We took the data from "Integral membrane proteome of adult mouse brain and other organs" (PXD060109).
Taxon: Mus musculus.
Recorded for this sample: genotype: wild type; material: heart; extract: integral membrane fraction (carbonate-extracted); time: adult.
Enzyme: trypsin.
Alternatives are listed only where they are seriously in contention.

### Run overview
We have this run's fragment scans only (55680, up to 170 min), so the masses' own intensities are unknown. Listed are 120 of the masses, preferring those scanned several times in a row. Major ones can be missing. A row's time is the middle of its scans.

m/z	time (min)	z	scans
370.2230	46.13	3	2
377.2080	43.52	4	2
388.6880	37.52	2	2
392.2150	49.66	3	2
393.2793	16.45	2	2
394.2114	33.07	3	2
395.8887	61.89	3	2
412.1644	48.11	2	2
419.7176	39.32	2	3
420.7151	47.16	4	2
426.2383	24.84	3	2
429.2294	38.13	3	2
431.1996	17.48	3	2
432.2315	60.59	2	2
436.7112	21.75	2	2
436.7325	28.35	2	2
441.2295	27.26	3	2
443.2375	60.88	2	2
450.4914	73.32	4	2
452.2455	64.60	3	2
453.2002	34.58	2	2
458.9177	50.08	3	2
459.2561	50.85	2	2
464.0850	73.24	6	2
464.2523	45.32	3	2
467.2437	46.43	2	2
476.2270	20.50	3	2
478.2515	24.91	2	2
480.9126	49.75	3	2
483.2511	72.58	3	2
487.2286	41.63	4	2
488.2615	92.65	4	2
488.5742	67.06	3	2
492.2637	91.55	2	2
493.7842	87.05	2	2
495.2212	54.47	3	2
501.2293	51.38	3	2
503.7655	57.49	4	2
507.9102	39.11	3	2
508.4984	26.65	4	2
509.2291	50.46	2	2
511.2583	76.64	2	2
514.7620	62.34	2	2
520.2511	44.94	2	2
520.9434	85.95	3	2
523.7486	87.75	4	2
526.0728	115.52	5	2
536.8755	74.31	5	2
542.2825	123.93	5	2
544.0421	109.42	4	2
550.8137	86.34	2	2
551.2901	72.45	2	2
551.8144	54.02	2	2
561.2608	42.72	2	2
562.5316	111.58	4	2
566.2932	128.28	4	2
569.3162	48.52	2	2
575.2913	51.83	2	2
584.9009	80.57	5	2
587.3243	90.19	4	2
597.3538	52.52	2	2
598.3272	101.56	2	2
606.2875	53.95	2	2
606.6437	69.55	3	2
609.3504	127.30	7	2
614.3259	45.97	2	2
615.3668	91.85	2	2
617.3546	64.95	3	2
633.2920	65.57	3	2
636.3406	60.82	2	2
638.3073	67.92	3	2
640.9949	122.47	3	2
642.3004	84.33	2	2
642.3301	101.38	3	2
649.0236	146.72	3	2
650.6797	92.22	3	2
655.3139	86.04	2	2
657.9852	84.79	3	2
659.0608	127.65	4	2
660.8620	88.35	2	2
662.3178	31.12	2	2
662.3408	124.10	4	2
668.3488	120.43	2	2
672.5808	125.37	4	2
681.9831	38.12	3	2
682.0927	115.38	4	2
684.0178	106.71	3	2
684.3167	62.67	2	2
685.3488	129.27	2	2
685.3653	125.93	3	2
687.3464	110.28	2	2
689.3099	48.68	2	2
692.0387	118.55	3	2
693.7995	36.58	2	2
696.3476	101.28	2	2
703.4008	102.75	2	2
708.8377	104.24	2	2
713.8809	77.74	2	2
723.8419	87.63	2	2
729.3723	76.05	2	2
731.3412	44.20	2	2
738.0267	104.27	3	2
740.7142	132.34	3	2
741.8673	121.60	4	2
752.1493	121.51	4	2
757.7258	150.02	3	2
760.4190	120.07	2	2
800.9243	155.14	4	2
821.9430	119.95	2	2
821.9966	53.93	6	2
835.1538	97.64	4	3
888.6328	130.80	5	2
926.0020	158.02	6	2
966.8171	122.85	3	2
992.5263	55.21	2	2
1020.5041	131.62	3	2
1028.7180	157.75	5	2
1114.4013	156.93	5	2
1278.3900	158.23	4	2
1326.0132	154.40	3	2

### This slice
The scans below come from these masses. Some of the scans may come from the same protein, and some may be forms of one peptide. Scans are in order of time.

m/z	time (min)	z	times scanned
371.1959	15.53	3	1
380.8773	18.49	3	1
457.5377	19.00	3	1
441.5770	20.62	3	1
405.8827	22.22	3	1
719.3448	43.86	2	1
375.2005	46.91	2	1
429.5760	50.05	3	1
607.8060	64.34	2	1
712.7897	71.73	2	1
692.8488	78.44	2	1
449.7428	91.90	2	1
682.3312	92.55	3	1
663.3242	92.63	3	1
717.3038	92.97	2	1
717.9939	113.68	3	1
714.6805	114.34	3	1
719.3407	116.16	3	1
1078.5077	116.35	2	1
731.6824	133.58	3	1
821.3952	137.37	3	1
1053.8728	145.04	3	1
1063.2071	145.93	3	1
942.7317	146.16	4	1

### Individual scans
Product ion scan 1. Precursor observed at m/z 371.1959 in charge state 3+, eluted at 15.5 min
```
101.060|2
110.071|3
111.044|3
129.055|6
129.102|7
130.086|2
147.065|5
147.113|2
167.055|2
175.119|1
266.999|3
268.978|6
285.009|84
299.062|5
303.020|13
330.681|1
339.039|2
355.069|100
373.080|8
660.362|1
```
Interpreted peaks: 147.11 y1; 660.36 y6; 330.68 y6^2; 129.10 y1-18; 130.09 y1-17; 110.07 H immonium
Assignment: KEGHPDTLSK
ID confidence: 0.60
Competing matches: anything else (confidence 0.40)
Protein: Protein S100-A9 (S100a9, P31725), if the peptide is right

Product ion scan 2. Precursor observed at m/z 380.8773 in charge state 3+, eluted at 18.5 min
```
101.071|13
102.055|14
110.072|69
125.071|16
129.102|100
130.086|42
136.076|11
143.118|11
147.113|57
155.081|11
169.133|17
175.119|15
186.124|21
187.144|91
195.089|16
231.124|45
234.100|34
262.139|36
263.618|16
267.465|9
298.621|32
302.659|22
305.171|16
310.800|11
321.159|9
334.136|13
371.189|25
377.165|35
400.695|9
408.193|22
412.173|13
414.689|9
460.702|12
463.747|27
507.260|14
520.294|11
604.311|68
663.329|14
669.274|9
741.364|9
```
Interpreted peaks: 147.11 y1; 321.16 y2; 408.19 y3; 507.26 y4; 604.31 y5; 302.66 y5^2; 741.36 y6; 371.19 y6^2; 463.75 y8^2; 520.29 y9^2; 129.10 y1-18; 130.09 y1-17; 187.14 a2; 186.12 int. GK; 110.07 H immonium
Assignment: TLGKHPVSC[Propionamide]K
ID confidence: 0.90
Protein: Hydroxyacyl-coenzyme A dehydrogenase, mitochondrial (Hadh, Q61425)

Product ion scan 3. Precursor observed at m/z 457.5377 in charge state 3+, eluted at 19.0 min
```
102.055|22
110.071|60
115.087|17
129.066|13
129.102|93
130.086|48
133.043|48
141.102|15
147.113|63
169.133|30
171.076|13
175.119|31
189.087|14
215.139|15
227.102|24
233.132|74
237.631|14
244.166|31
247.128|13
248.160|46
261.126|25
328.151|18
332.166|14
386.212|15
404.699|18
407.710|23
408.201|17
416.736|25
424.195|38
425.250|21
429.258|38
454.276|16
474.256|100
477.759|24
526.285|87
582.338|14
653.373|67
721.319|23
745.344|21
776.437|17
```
Interpreted peaks: 147.11 y1; 248.16 y2; 474.26 y4; 237.63 y4^2; 721.32 y6; 424.20 b4; 261.13 b5^2; 129.10 y1-18; 130.09 y1-17; 328.15 int. TPE; 102.06 E immonium; 110.07 H immonium; 133.04 C(cam) immonium
Assignment: ANHTPESC[Carbamidomethyl]PETK
ID confidence: 0.99
Protein: Titin (Ttn, A2ASS6)

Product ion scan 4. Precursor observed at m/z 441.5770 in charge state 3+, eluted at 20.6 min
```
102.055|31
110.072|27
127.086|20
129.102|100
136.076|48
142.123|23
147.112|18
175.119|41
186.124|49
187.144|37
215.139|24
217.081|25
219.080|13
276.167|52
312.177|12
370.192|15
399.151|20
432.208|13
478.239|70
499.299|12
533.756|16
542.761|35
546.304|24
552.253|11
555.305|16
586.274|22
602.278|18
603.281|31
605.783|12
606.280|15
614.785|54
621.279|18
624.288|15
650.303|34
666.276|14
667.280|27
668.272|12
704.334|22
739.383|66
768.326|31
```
Interpreted peaks: 175.12 y1; 312.18 y2; 555.31 y4; 739.38 y6; 370.19 y6^2; 546.30 y9-18^2; 186.12 a2; 102.06 E immonium; 110.07 H immonium
Assignment: NVEIKPSDKHR
ID confidence: 0.90
Protein: Titin (Ttn, A2ASS6)

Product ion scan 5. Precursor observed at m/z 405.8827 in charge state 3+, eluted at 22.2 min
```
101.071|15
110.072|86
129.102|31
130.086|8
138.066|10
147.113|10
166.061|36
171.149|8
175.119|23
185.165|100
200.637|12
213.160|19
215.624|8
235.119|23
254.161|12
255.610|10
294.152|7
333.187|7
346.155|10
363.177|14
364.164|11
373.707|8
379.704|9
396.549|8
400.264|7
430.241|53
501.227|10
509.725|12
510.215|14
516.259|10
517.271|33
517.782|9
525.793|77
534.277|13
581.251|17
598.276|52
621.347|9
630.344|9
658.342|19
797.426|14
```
Interpreted peaks: 175.12 y1; 333.19 y3; 430.24 y4; 215.62 y4^2; 797.43 y8; 525.79 y10^2; 166.06 b1; 294.15 b5^2; 658.34 b6; 138.07 a1; 235.12 a2; 630.34 a6; 254.16 int. PR; 621.35 int. PRPAAQ; 101.07 Q immonium; 110.07 H immonium
Assignment: [Formyl]-HPRPAAQPSAR
ID confidence: 0.85
Competing matches: anything else (confidence 0.15)
Protein: Mitochondrial carrier homolog 1 (Mtch1, Q791T5)

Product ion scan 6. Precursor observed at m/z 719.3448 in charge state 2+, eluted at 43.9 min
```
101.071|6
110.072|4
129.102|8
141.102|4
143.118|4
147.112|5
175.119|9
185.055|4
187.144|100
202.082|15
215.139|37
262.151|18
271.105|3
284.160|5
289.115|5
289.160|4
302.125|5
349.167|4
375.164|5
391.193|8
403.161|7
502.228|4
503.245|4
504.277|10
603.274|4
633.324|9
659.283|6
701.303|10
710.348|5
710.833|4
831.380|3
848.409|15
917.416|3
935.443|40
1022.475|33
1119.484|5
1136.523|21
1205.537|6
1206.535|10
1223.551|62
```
Interpreted peaks: 175.12 y1; 262.15 y2; 391.19 y3; 504.28 y4; 633.32 y5; 848.41 y7; 935.44 y8; 1022.48 y9; 1136.52 y10; 1223.55 y11; 215.14 b2; 503.25 b5; 831.38 y7-17; 1119.48 y10-17; 1205.54 y11-18; 1206.54 y11-17; 603.27 y11-18^2; 284.16 b3-18; 187.14 a2; 710.83 prec-17^2; 202.08 int. SN; 271.11 int. SNS-18; 289.12 int. SNS; 101.07 Q immonium
Assignment: TLSNSSQSELESR
ID confidence: 0.99
Protein: Golgin subfamily A member 5 (Golga5, Q9QYE6)

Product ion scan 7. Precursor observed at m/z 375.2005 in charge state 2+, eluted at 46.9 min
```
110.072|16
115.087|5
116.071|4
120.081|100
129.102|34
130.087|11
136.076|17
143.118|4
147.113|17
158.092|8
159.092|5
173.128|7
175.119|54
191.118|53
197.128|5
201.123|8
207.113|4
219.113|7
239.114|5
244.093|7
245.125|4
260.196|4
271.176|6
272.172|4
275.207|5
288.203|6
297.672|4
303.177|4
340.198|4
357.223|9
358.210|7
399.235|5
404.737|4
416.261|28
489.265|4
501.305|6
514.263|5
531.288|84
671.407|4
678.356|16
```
Interpreted peaks: 175.12 y1; 303.18 y3; 416.26 y4; 531.29 y5; 219.11 b2; 158.09 y1-17; 399.24 y4-17; 514.26 y5-17; 191.12 a2; 120.08 F immonium
Assignment: FADLAGR
ID confidence: 0.90
Protein: Golgin subfamily A member 5 (Golga5, Q9QYE6)

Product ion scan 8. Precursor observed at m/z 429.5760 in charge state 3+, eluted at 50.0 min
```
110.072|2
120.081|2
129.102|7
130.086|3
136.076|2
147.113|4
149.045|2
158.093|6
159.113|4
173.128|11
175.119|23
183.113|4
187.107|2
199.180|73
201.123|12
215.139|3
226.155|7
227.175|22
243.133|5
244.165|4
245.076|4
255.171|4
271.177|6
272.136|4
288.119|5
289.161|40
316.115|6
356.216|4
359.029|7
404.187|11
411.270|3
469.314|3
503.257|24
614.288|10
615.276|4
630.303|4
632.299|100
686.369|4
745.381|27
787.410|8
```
Interpreted peaks: 147.11 y1; 244.17 y2; 469.31 y4; 686.37 y6; 787.41 y7; 201.12 b2; 129.10 y1-18; 130.09 y1-17; 226.16 y2-18; 183.11 b2-18; 173.13 a2
Assignment: LSVTVTGC[Carbamidomethyl]PKPK
ID confidence: 0.90
Protein: Titin (Ttn, A2ASS6)

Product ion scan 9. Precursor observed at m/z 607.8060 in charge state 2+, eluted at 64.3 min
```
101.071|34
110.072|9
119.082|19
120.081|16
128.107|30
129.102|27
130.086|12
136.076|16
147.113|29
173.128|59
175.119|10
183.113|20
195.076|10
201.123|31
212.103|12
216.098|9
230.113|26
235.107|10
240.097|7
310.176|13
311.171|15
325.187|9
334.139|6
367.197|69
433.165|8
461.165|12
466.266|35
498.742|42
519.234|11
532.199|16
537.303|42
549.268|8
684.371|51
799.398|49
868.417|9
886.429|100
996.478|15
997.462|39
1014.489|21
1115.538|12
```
Interpreted peaks: 147.11 y1; 310.18 y2; 367.20 y3; 466.27 y4; 537.30 y5; 684.37 y6; 799.40 y7; 886.43 y8; 1014.49 y9; 1115.54 y10; 201.12 b2; 129.10 y1-18; 130.09 y1-17; 868.42 y8-18; 996.48 y9-18; 997.46 y9-17; 498.74 y9-18^2; 549.27 y10-18^2; 183.11 b2-18; 311.17 b3-18; 173.13 a2; 212.10 int. TQ-18; 216.10 int. QS; 230.11 int. TQ; 334.14 int. N[Deamidated]FA; 101.07 Q immonium; 120.08 F immonium; 136.08 Y immonium
Assignment: VTQSN[Deamidated]FAVGYK
ID confidence: 0.99
Protein: Non-selective voltage-gated ion channel VDAC1 (Vdac1, Q60932)

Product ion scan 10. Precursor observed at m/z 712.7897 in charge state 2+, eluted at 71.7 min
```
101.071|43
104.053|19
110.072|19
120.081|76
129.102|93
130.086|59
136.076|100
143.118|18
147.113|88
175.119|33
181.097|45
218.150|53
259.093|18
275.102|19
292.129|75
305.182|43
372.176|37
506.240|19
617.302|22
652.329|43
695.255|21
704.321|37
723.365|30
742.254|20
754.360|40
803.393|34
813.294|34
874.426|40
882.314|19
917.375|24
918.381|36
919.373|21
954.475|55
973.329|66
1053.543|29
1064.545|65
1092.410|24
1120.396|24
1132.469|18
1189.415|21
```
Interpreted peaks: 147.11 y1; 218.15 y2; 305.18 y3; 292.13 b2; 742.25 b6; 813.29 b7; 973.33 b8; 1120.40 b9; 129.10 y1-18; 130.09 y1-17; 275.10 b2-17; 1189.42 b10-18; 1092.41 a9; 101.07 Q immonium; 120.08 F immonium; 136.08 Y immonium
Assignment: YQVDPDAC[Carbamidomethyl]FSAK with an aluminium ion in place of three protons (+23.958 Da); the site is not settled
ID confidence: 0.90
Protein: Non-selective voltage-gated ion channel VDAC1 (Vdac1, Q60932)

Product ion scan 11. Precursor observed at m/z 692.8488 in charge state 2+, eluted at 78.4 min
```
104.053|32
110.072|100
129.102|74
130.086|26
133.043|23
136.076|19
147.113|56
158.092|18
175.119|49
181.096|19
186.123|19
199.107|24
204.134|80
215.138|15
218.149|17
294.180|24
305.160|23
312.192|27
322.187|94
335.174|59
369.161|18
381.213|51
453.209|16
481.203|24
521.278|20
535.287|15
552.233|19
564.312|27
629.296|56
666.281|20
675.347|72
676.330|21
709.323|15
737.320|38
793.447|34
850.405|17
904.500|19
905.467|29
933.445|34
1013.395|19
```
Interpreted peaks: 147.11 y1; 737.32 y6; 369.16 y6^2; 850.41 y7; 535.29 b5; 129.10 y1-18; 130.09 y1-17; 933.45 y8-18; 133.04 C(cam) immonium; 136.08 Y immonium
Assignment: KAYATITNNC[Carbamidomethyl]TK
ID confidence: 0.65
Competing matches: anything else (confidence 0.35)
Protein: Titin (Ttn, A2ASS6), if the peptide is right

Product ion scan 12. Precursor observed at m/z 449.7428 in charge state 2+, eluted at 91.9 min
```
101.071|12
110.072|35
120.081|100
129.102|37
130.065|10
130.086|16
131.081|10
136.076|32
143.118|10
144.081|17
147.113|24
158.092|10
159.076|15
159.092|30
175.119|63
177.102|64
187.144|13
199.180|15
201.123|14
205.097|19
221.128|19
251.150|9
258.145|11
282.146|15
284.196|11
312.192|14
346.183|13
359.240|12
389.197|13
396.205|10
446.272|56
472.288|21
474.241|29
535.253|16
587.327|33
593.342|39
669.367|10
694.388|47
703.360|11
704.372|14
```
Interpreted peaks: 175.12 y1; 359.24 y3; 446.27 y4; 593.34 y5; 694.39 y6; 205.10 b2; 158.09 y1-17; 177.10 a2; 131.08 int. SA-28; 159.08 int. SA; 120.08 F immonium
Assignment: GFTFSALR
ID confidence: 0.99
Protein: Transmembrane protein 135 (Tmem135, Q9CYV5)

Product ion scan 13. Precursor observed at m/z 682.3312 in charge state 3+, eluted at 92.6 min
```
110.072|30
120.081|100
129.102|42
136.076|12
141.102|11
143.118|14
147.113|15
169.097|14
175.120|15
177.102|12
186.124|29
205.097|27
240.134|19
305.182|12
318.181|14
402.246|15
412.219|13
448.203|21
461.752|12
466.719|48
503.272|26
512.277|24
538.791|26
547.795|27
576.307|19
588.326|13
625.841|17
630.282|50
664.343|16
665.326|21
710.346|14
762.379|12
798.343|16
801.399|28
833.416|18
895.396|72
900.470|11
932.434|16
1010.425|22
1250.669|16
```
Interpreted peaks: 147.11 y1; 305.18 y3; 798.34 y7; 895.40 y8; 448.20 y8^2; 1010.43 y9; 205.10 b2; 318.18 b3; 129.10 y1-18; 177.10 a2; 120.08 F immonium; 136.08 Y immonium
Assignment: FGIAAK[Carbamidomethyl]YQVDPDAC[Carbamidomethyl]FSAK
ID confidence: 0.35
Competing matches: anything else (confidence 0.65)
Protein: Non-selective voltage-gated ion channel VDAC1 (Vdac1, Q60932), if the peptide is right

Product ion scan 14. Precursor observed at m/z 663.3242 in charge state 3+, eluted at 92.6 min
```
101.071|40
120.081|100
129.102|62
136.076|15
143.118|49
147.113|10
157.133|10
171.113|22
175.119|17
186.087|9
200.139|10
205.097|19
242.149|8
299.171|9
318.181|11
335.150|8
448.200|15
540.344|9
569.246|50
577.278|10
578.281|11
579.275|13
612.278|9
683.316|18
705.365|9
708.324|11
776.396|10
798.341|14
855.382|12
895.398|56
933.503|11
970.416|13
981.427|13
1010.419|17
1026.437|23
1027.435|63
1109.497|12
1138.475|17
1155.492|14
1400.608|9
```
Interpreted peaks: 147.11 y1; 612.28 y5; 683.32 y6; 798.34 y7; 895.40 y8; 448.20 y8^2; 1010.42 y9; 1109.50 y10; 1400.61 y12; 205.10 b2; 318.18 b3; 129.10 y1-18; 200.14 y2-18; 242.15 int. GIA; 101.07 Q immonium; 120.08 F immonium; 136.08 Y immonium
Assignment: FGIAAKYQVDPDAC[Carbamidomethyl]FSAK
ID confidence: 0.99
Protein: Non-selective voltage-gated ion channel VDAC1 (Vdac1, Q60932)

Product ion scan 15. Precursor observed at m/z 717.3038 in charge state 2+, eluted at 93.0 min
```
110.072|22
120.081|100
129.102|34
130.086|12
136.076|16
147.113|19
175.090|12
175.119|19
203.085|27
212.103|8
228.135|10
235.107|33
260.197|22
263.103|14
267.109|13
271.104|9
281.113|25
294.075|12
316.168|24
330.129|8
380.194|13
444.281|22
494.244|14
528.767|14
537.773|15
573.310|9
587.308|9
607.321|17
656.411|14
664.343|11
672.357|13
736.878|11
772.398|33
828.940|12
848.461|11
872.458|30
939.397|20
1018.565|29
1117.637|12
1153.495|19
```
Interpreted peaks: 281.11 y2; 267.11 b2; 380.19 b3; 607.32 b5; 664.34 b6; 939.40 b8; 1153.50 b10; 263.10 y2-18; 330.13 int. DVD; 110.07 H immonium; 120.08 F immonium
Assignment: EHINLGC[Carbamidomethyl]DVDFD
ID confidence: 0.99
Protein: Non-selective voltage-gated ion channel VDAC1 (Vdac1, Q60932)

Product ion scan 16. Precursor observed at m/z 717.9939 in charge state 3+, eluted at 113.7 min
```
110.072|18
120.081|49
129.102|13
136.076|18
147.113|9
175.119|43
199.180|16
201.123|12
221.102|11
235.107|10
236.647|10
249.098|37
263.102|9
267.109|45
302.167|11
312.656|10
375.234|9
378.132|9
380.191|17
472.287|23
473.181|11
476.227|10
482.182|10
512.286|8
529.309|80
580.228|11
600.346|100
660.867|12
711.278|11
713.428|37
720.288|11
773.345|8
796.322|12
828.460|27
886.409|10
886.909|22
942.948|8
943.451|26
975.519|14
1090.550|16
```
Interpreted peaks: 175.12 y1; 375.23 y3; 472.29 y4; 236.65 y4^2; 529.31 y5; 600.35 y6; 713.43 y7; 828.46 y8; 975.52 y9; 1090.55 y10; 267.11 b2; 380.19 b3; 482.18 b8^2; 512.29 y5-17; 249.10 b2-18; 476.23 b4-18; 473.18 b8-18^2; 580.23 b10-18^2; 711.28 b12-18^2; 201.12 int. SI; 235.11 int. DF-28; 263.10 int. DF; 378.13 int. DFD; 110.07 H immonium; 120.08 F immonium
Assignment: EHINLGC[Carbamidomethyl]DVDFDIAGPSIR with an aluminium ion in place of three protons (+23.958 Da) (unlocalised)
ID confidence: 0.90
Protein: Non-selective voltage-gated ion channel VDAC1 (Vdac1, Q60932)

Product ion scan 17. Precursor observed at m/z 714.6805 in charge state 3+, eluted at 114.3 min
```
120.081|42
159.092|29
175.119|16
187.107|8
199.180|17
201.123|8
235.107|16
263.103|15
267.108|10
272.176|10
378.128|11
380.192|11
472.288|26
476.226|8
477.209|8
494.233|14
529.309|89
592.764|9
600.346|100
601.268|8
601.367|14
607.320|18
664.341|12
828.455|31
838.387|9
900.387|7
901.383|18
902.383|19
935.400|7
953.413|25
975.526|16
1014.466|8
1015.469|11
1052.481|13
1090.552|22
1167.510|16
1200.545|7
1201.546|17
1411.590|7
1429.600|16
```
Against scan 16, the neutral mass is about 9.94 Da lighter. The peaks in common include that scan's b3, y1, y4, y5, y6, y8, y9 and y10. Shifted by that mass, divided by the ion's charge: that scan's b8^2 to 477.21.
Interpreted peaks: 175.12 y1; 472.29 y4; 529.31 y5; 600.35 y6; 828.46 y8; 975.53 y9; 1090.55 y10; 267.11 b2; 380.19 b3; 494.23 b4; 607.32 b5; 664.34 b6; 838.39 b7; 953.41 b8; 477.21 b8^2; 1052.48 b9; 1167.51 b10; 1429.60 b12; 476.23 b4-18; 935.40 b8-18; 1411.59 b12-18; 201.12 int. SI; 235.11 int. DF-28; 263.10 int. DF; 378.13 int. DFD; 120.08 F immonium
Assignment: EHINLGC[Propionamide]DVDFDIAGPSIR
ID confidence: 0.90
Protein: Non-selective voltage-gated ion channel VDAC1 (Vdac1, Q60932)

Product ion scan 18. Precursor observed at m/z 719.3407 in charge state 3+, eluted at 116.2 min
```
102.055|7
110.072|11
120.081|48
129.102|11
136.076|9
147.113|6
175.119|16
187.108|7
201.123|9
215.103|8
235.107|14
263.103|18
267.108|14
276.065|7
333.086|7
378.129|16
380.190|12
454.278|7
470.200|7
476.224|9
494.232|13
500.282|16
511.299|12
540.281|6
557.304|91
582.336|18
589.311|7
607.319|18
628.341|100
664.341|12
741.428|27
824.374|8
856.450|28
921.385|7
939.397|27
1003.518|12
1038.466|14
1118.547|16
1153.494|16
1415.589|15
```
Compared with scan 16, the neutral mass is about 4.04 Da heavier. Recurring here: scan 16's b2, b3 and y1.
Interpreted peaks: 175.12 y1; 500.28 y4; 557.30 y5; 628.34 y6; 741.43 y7; 856.45 y8; 1003.52 y9; 1118.55 y10; 267.11 b2; 380.19 b3; 494.23 b4; 607.32 b5; 664.34 b6; 824.37 b7; 939.40 b8; 470.20 b8^2; 1038.47 b9; 1153.49 b10; 1415.59 b12; 540.28 y5-17; 476.22 b4-18; 589.31 b5-18; 921.39 b8-18; 102.06 a1; 187.11 int. DV-28; 215.10 int. DV; 235.11 int. DF-28; 263.10 int. DF; 276.07 int. C[Carbamidomethyl]D; 333.09 int. GC[Carbamidomethyl]D; 378.13 int. DFD; 110.07 H immonium; 120.08 F immonium
Assignment: EHINLGC[Carbamidomethyl]DVDFDIAGPS[Formyl]IR
ID confidence: 0.85
Competing matches: anything else (confidence 0.15)
Protein: Non-selective voltage-gated ion channel VDAC1 (Vdac1, Q60932)

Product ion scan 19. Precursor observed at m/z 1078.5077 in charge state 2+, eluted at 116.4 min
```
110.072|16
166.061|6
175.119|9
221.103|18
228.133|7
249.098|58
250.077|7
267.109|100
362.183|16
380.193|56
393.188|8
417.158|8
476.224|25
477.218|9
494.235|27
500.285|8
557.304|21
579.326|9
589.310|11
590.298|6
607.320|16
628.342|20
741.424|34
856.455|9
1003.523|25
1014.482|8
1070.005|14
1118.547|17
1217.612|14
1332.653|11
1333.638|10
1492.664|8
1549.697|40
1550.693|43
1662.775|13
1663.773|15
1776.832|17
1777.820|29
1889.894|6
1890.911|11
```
The same neutral mass as scan 18, in a different charge state and at about the same time. Recurring here: scan 18's y1, y4, y5, y6, y7, y8, y9 and y10.
Interpreted peaks: 175.12 y1; 500.29 y4; 557.30 y5; 628.34 y6; 741.42 y7; 856.46 y8; 1003.52 y9; 1118.55 y10; 1217.61 y11; 1332.65 y12; 1492.66 y13; 1549.70 y14; 1662.78 y15; 1776.83 y16; 1889.89 y17; 267.11 b2; 380.19 b3; 494.24 b4; 607.32 b5; 249.10 b2-18; 362.18 b3-18; 476.22 b4-18; 589.31 b5-18; 590.30 b5-17; 579.33 a5; 1070.01 prec-17^2; 228.13 int. IN; 110.07 H immonium; 1550.69 y14+i; 1663.77 y15+i; 1890.91 y17+i
Assignment: EHINLGC[Carbamidomethyl]DVDFDIAGPS[Formyl]IR
ID confidence: 0.85
Competing matches: anything else (confidence 0.15)
Protein: Non-selective voltage-gated ion channel VDAC1 (Vdac1, Q60932)

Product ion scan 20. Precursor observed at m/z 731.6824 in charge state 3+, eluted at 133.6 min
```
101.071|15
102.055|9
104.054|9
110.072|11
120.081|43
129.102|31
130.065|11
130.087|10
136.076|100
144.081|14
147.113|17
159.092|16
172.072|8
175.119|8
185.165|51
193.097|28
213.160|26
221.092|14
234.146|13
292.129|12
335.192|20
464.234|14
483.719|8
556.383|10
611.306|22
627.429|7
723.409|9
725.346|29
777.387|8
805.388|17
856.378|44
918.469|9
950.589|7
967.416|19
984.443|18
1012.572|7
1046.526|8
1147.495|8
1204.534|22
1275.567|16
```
Interpreted peaks: 147.11 y1; 234.15 y2; 335.19 y3; 464.23 y4; 611.31 y5; 725.35 y6; 856.38 y7; 984.44 y8; 1147.50 y9; 1204.53 y10; 1275.57 y11; 213.16 b2; 805.39 b7; 918.47 b8; 1046.53 b10; 129.10 y1-18; 130.09 y1-17; 159.09 y3-18^2; 967.42 y8-17; 483.72 y8-18^2; 185.17 a2; 777.39 a7; 193.10 int. GY-28; 221.09 int. GY; 292.13 int. YQ; 101.07 Q immonium; 102.06 E immonium; 104.05 M immonium; 120.08 F immonium; 136.08 Y immonium
Assignment: VLGYEGWLAGYQMNFETSK
ID confidence: 0.99
Protein: Non-selective voltage-gated ion channel VDAC1 (Vdac1, Q60932)

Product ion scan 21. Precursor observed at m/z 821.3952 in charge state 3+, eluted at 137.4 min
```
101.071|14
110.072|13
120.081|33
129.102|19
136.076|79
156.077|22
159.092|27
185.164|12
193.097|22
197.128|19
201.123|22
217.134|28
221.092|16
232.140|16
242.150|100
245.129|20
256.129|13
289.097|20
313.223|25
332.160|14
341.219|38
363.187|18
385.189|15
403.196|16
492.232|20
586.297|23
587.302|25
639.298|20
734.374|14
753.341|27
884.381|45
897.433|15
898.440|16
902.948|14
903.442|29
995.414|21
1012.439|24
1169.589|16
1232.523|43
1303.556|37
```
Interpreted peaks: 363.19 y3; 492.23 y4; 639.30 y5; 753.34 y6; 884.38 y7; 1012.44 y8; 1232.52 y10; 1303.56 y11; 242.15 b3; 341.22 b4; 129.10 y1-18; 995.41 y8-17; 101.07 a2; 313.22 a4; 193.10 int. GY-28; 221.09 int. GY; 120.08 F immonium; 136.08 Y immonium; 159.09 W immonium
Assignment: GALVLGYEGWLAGYQMNFETS[Formyl]K
ID confidence: 0.25
Competing matches: GALVLGYEGWLAGYQMNFET[Formyl]SK (confidence 0.15); anything else (confidence 0.60)
Too few site-determining ions to place the modification firmly.
Protein: Non-selective voltage-gated ion channel VDAC1 (Vdac1, Q60932), if the peptide is right

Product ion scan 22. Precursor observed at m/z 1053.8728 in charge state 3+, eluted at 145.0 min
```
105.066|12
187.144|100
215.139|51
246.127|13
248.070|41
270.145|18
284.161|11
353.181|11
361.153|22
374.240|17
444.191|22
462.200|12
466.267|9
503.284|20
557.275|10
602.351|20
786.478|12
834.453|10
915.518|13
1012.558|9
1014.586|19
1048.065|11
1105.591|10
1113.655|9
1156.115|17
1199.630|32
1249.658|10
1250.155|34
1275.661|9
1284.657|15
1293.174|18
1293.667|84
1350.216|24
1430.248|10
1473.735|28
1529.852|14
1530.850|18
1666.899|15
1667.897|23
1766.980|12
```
Interpreted peaks: 374.24 y3; 503.28 y4; 602.35 y5; 786.48 y7; 915.52 y8; 1014.59 y9; 1113.66 y10; 1529.85 y14; 1666.90 y15; 1249.66 y24^2; 1293.17 y25^2; 215.14 b2; 462.20 b4; 1284.66 y25-17^2; 284.16 b3-18; 444.19 b4-18; 557.28 b5-18; 187.14 a2; 248.07 int. SC[Carbamidomethyl]; 361.15 int. LSC[Carbamidomethyl]; 1530.85 y14+i; 1667.90 y15+i
Assignment: TLSC[Carbamidomethyl]LSTSTDAASVVHSTDLVVEAIVENLK
ID confidence: 0.90
Protein: Hydroxyacyl-coenzyme A dehydrogenase, mitochondrial (Hadh, Q61425)

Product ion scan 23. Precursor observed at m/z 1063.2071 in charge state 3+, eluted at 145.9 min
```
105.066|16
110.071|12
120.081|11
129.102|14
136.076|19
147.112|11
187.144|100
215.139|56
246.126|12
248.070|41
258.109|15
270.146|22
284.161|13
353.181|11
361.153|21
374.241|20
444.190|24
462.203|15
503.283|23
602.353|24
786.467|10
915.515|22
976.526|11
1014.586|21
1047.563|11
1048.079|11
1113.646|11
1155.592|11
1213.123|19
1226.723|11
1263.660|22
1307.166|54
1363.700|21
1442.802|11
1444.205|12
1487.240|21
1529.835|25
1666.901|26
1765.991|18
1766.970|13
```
Against scan 22, this peptide measures about 28.00 Da heavier. Recurring here: that scan's y4, y5, y7, y8, y9, y10, y14 and y15. Moved by the same mass, divided by the ion's charge: scan 22's y24^2 to 1263.66, y25^2 to 1307.17.
Interpreted peaks: 147.11 y1; 374.24 y3; 503.28 y4; 602.35 y5; 786.47 y7; 915.52 y8; 1014.59 y9; 1113.65 y10; 1226.72 y11; 1442.80 y13; 1529.84 y14; 1666.90 y15; 1765.99 y16; 976.53 y18^2; 1047.56 y20^2; 1155.59 y22^2; 1213.12 y23^2; 1263.66 y24^2; 1307.17 y25^2; 1363.70 y26^2; 1487.24 y28^2; 215.14 b2; 462.20 b4; 129.10 y1-18; 284.16 b3-18; 444.19 b4-18; 187.14 a2; 248.07 int. SC[Carbamidomethyl]; 258.11 int. DAA; 361.15 int. LSC[Carbamidomethyl]; 110.07 H immonium
Assignment: TLSC[Carbamidomethyl]LSTS[Formyl]TDAASVVHSTDLVVEAIVENLK
ID confidence: 0.50
Competing matches: TLSC[Carbamidomethyl]LSTST[Formyl]DAASVVHSTDLVVEAIVENLK (confidence 0.30); anything else (confidence 0.20)
Too few site-determining ions to place the modification firmly.
Protein: Hydroxyacyl-coenzyme A dehydrogenase, mitochondrial (Hadh, Q61425), if the peptide is right

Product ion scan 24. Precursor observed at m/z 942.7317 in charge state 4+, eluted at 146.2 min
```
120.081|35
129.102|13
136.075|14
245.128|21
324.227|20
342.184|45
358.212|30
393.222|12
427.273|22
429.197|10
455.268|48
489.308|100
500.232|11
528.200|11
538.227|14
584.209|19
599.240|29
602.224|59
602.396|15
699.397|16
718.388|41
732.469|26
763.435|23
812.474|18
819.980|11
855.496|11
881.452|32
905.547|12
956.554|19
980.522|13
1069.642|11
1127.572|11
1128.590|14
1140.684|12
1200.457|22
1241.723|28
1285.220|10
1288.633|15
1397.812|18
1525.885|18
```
Interpreted peaks: 732.47 y6; 956.55 y8; 1069.64 y9; 1140.68 y10; 1241.72 y11; 1397.81 y13; 1525.89 y15; 763.44 y15^2; 819.98 y16^2; 855.50 y17^2; 602.22 b7; 1200.46 b14; 129.10 y1-18; 538.23 b7-64; 584.21 b7-18; 324.23 int. PLL; 429.20 int. PTTE; 489.31 int. LLYV; 500.23 int. PTTEA; 120.08 F immonium; 136.08 Y immonium
Assignment: M[Oxidation]DGGPGAPGSGDNAPTTEALFVALGAGVTALSHPLLYVK
ID confidence: 0.90
Protein: Mitochondrial carrier homolog 1 (Mtch1, Q791T5)

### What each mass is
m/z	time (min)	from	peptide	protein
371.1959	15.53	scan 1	KEGHPDTLSK (uncertain)	S100a9, if the peptide is right
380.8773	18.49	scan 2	TLGKHPVSC[Propionamide]K	Hadh
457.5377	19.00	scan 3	ANHTPESC[Carbamidomethyl]PETK	Ttn
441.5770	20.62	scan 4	NVEIKPSDKHR	Ttn
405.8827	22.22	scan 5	[Formyl]-HPRPAAQPSAR	Mtch1
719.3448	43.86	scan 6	TLSNSSQSELESR	Golga5
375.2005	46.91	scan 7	FADLAGR	Golga5
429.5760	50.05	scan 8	LSVTVTGC[Carbamidomethyl]PKPK	Ttn
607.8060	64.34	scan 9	VTQSN[Deamidated]FAVGYK	Vdac1
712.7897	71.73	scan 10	YQVDPDAC[Carbamidomethyl]FSAK and an aluminium ion in place of three protons (+23.958 Da), position not fixed by the fragments	Vdac1
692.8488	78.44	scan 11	KAYATITNNC[Carbamidomethyl]TK (uncertain)	Ttn, if the peptide is right
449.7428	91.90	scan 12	GFTFSALR	Tmem135
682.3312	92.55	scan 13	FGIAAK[Carbamidomethyl]YQVDPDAC[Carbamidomethyl]FSAK (only a guess)	Vdac1, if the peptide is right
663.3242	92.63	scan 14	FGIAAKYQVDPDAC[Carbamidomethyl]FSAK	Vdac1
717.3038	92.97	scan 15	EHINLGC[Carbamidomethyl]DVDFD	Vdac1
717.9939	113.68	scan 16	EHINLGC[Carbamidomethyl]DVDFDIAGPSIR, carrying an aluminium ion in place of three protons (+23.958 Da) at an undetermined site	Vdac1
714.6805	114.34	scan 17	EHINLGC[Propionamide]DVDFDIAGPSIR	Vdac1
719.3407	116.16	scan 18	EHINLGC[Carbamidomethyl]DVDFDIAGPS[Formyl]IR	Vdac1
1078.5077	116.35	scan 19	EHINLGC[Carbamidomethyl]DVDFDIAGPS[Formyl]IR	Vdac1
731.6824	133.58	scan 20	VLGYEGWLAGYQMNFETSK	Vdac1
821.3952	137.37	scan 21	GALVLGYEGWLAGYQMNFETS[Formyl]K (only a guess)	Vdac1, if the peptide is right
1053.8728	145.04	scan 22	TLSC[Carbamidomethyl]LSTSTDAASVVHSTDLVVEAIVENLK	Hadh
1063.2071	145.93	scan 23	TLSC[Carbamidomethyl]LSTS[Formyl]TDAASVVHSTDLVVEAIVENLK (uncertain)	Hadh, if the peptide is right
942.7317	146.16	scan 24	M[Oxidation]DGGPGAPGSGDNAPTTEALFVALGAGVTALSHPLLYVK	Mtch1

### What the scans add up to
- Scans 2 and 22: 2 peptides of Hydroxyacyl-coenzyme A dehydrogenase, mitochondrial (Hadh, Q61425). These scans cover residues 96-125 and 203-212 of its 314 residues. Scan 23 may belong here too.
- Scans 3, 4 and 8: 3 peptides of Titin (Ttn, A2ASS6). These scans cover residues 2837-2847, 3528-3539 and 18951-18962 of its 35213 residues. Scan 11 may belong here too.
- Scans 5 and 24: 2 peptides of Mitochondrial carrier homolog 1 (Mtch1, Q791T5). These scans cover residues 53-63 and 65-103 of its 389 residues.
- Scans 6 and 7: 2 peptides of Golgin subfamily A member 5 (Golga5, Q9QYE6). These scans cover residues 4-10 and 576-588 of its 729 residues.
- Scans 9, 10, 14, 15, 16, 17, 18, 19 and 20: 6 peptides of Non-selective voltage-gated ion channel VDAC1 (Vdac1, Q60932). These scans cover residues 134-152, 156-174, 177-187 and 232-249 of its 296 residues. Scans 13 and 21 may belong here too.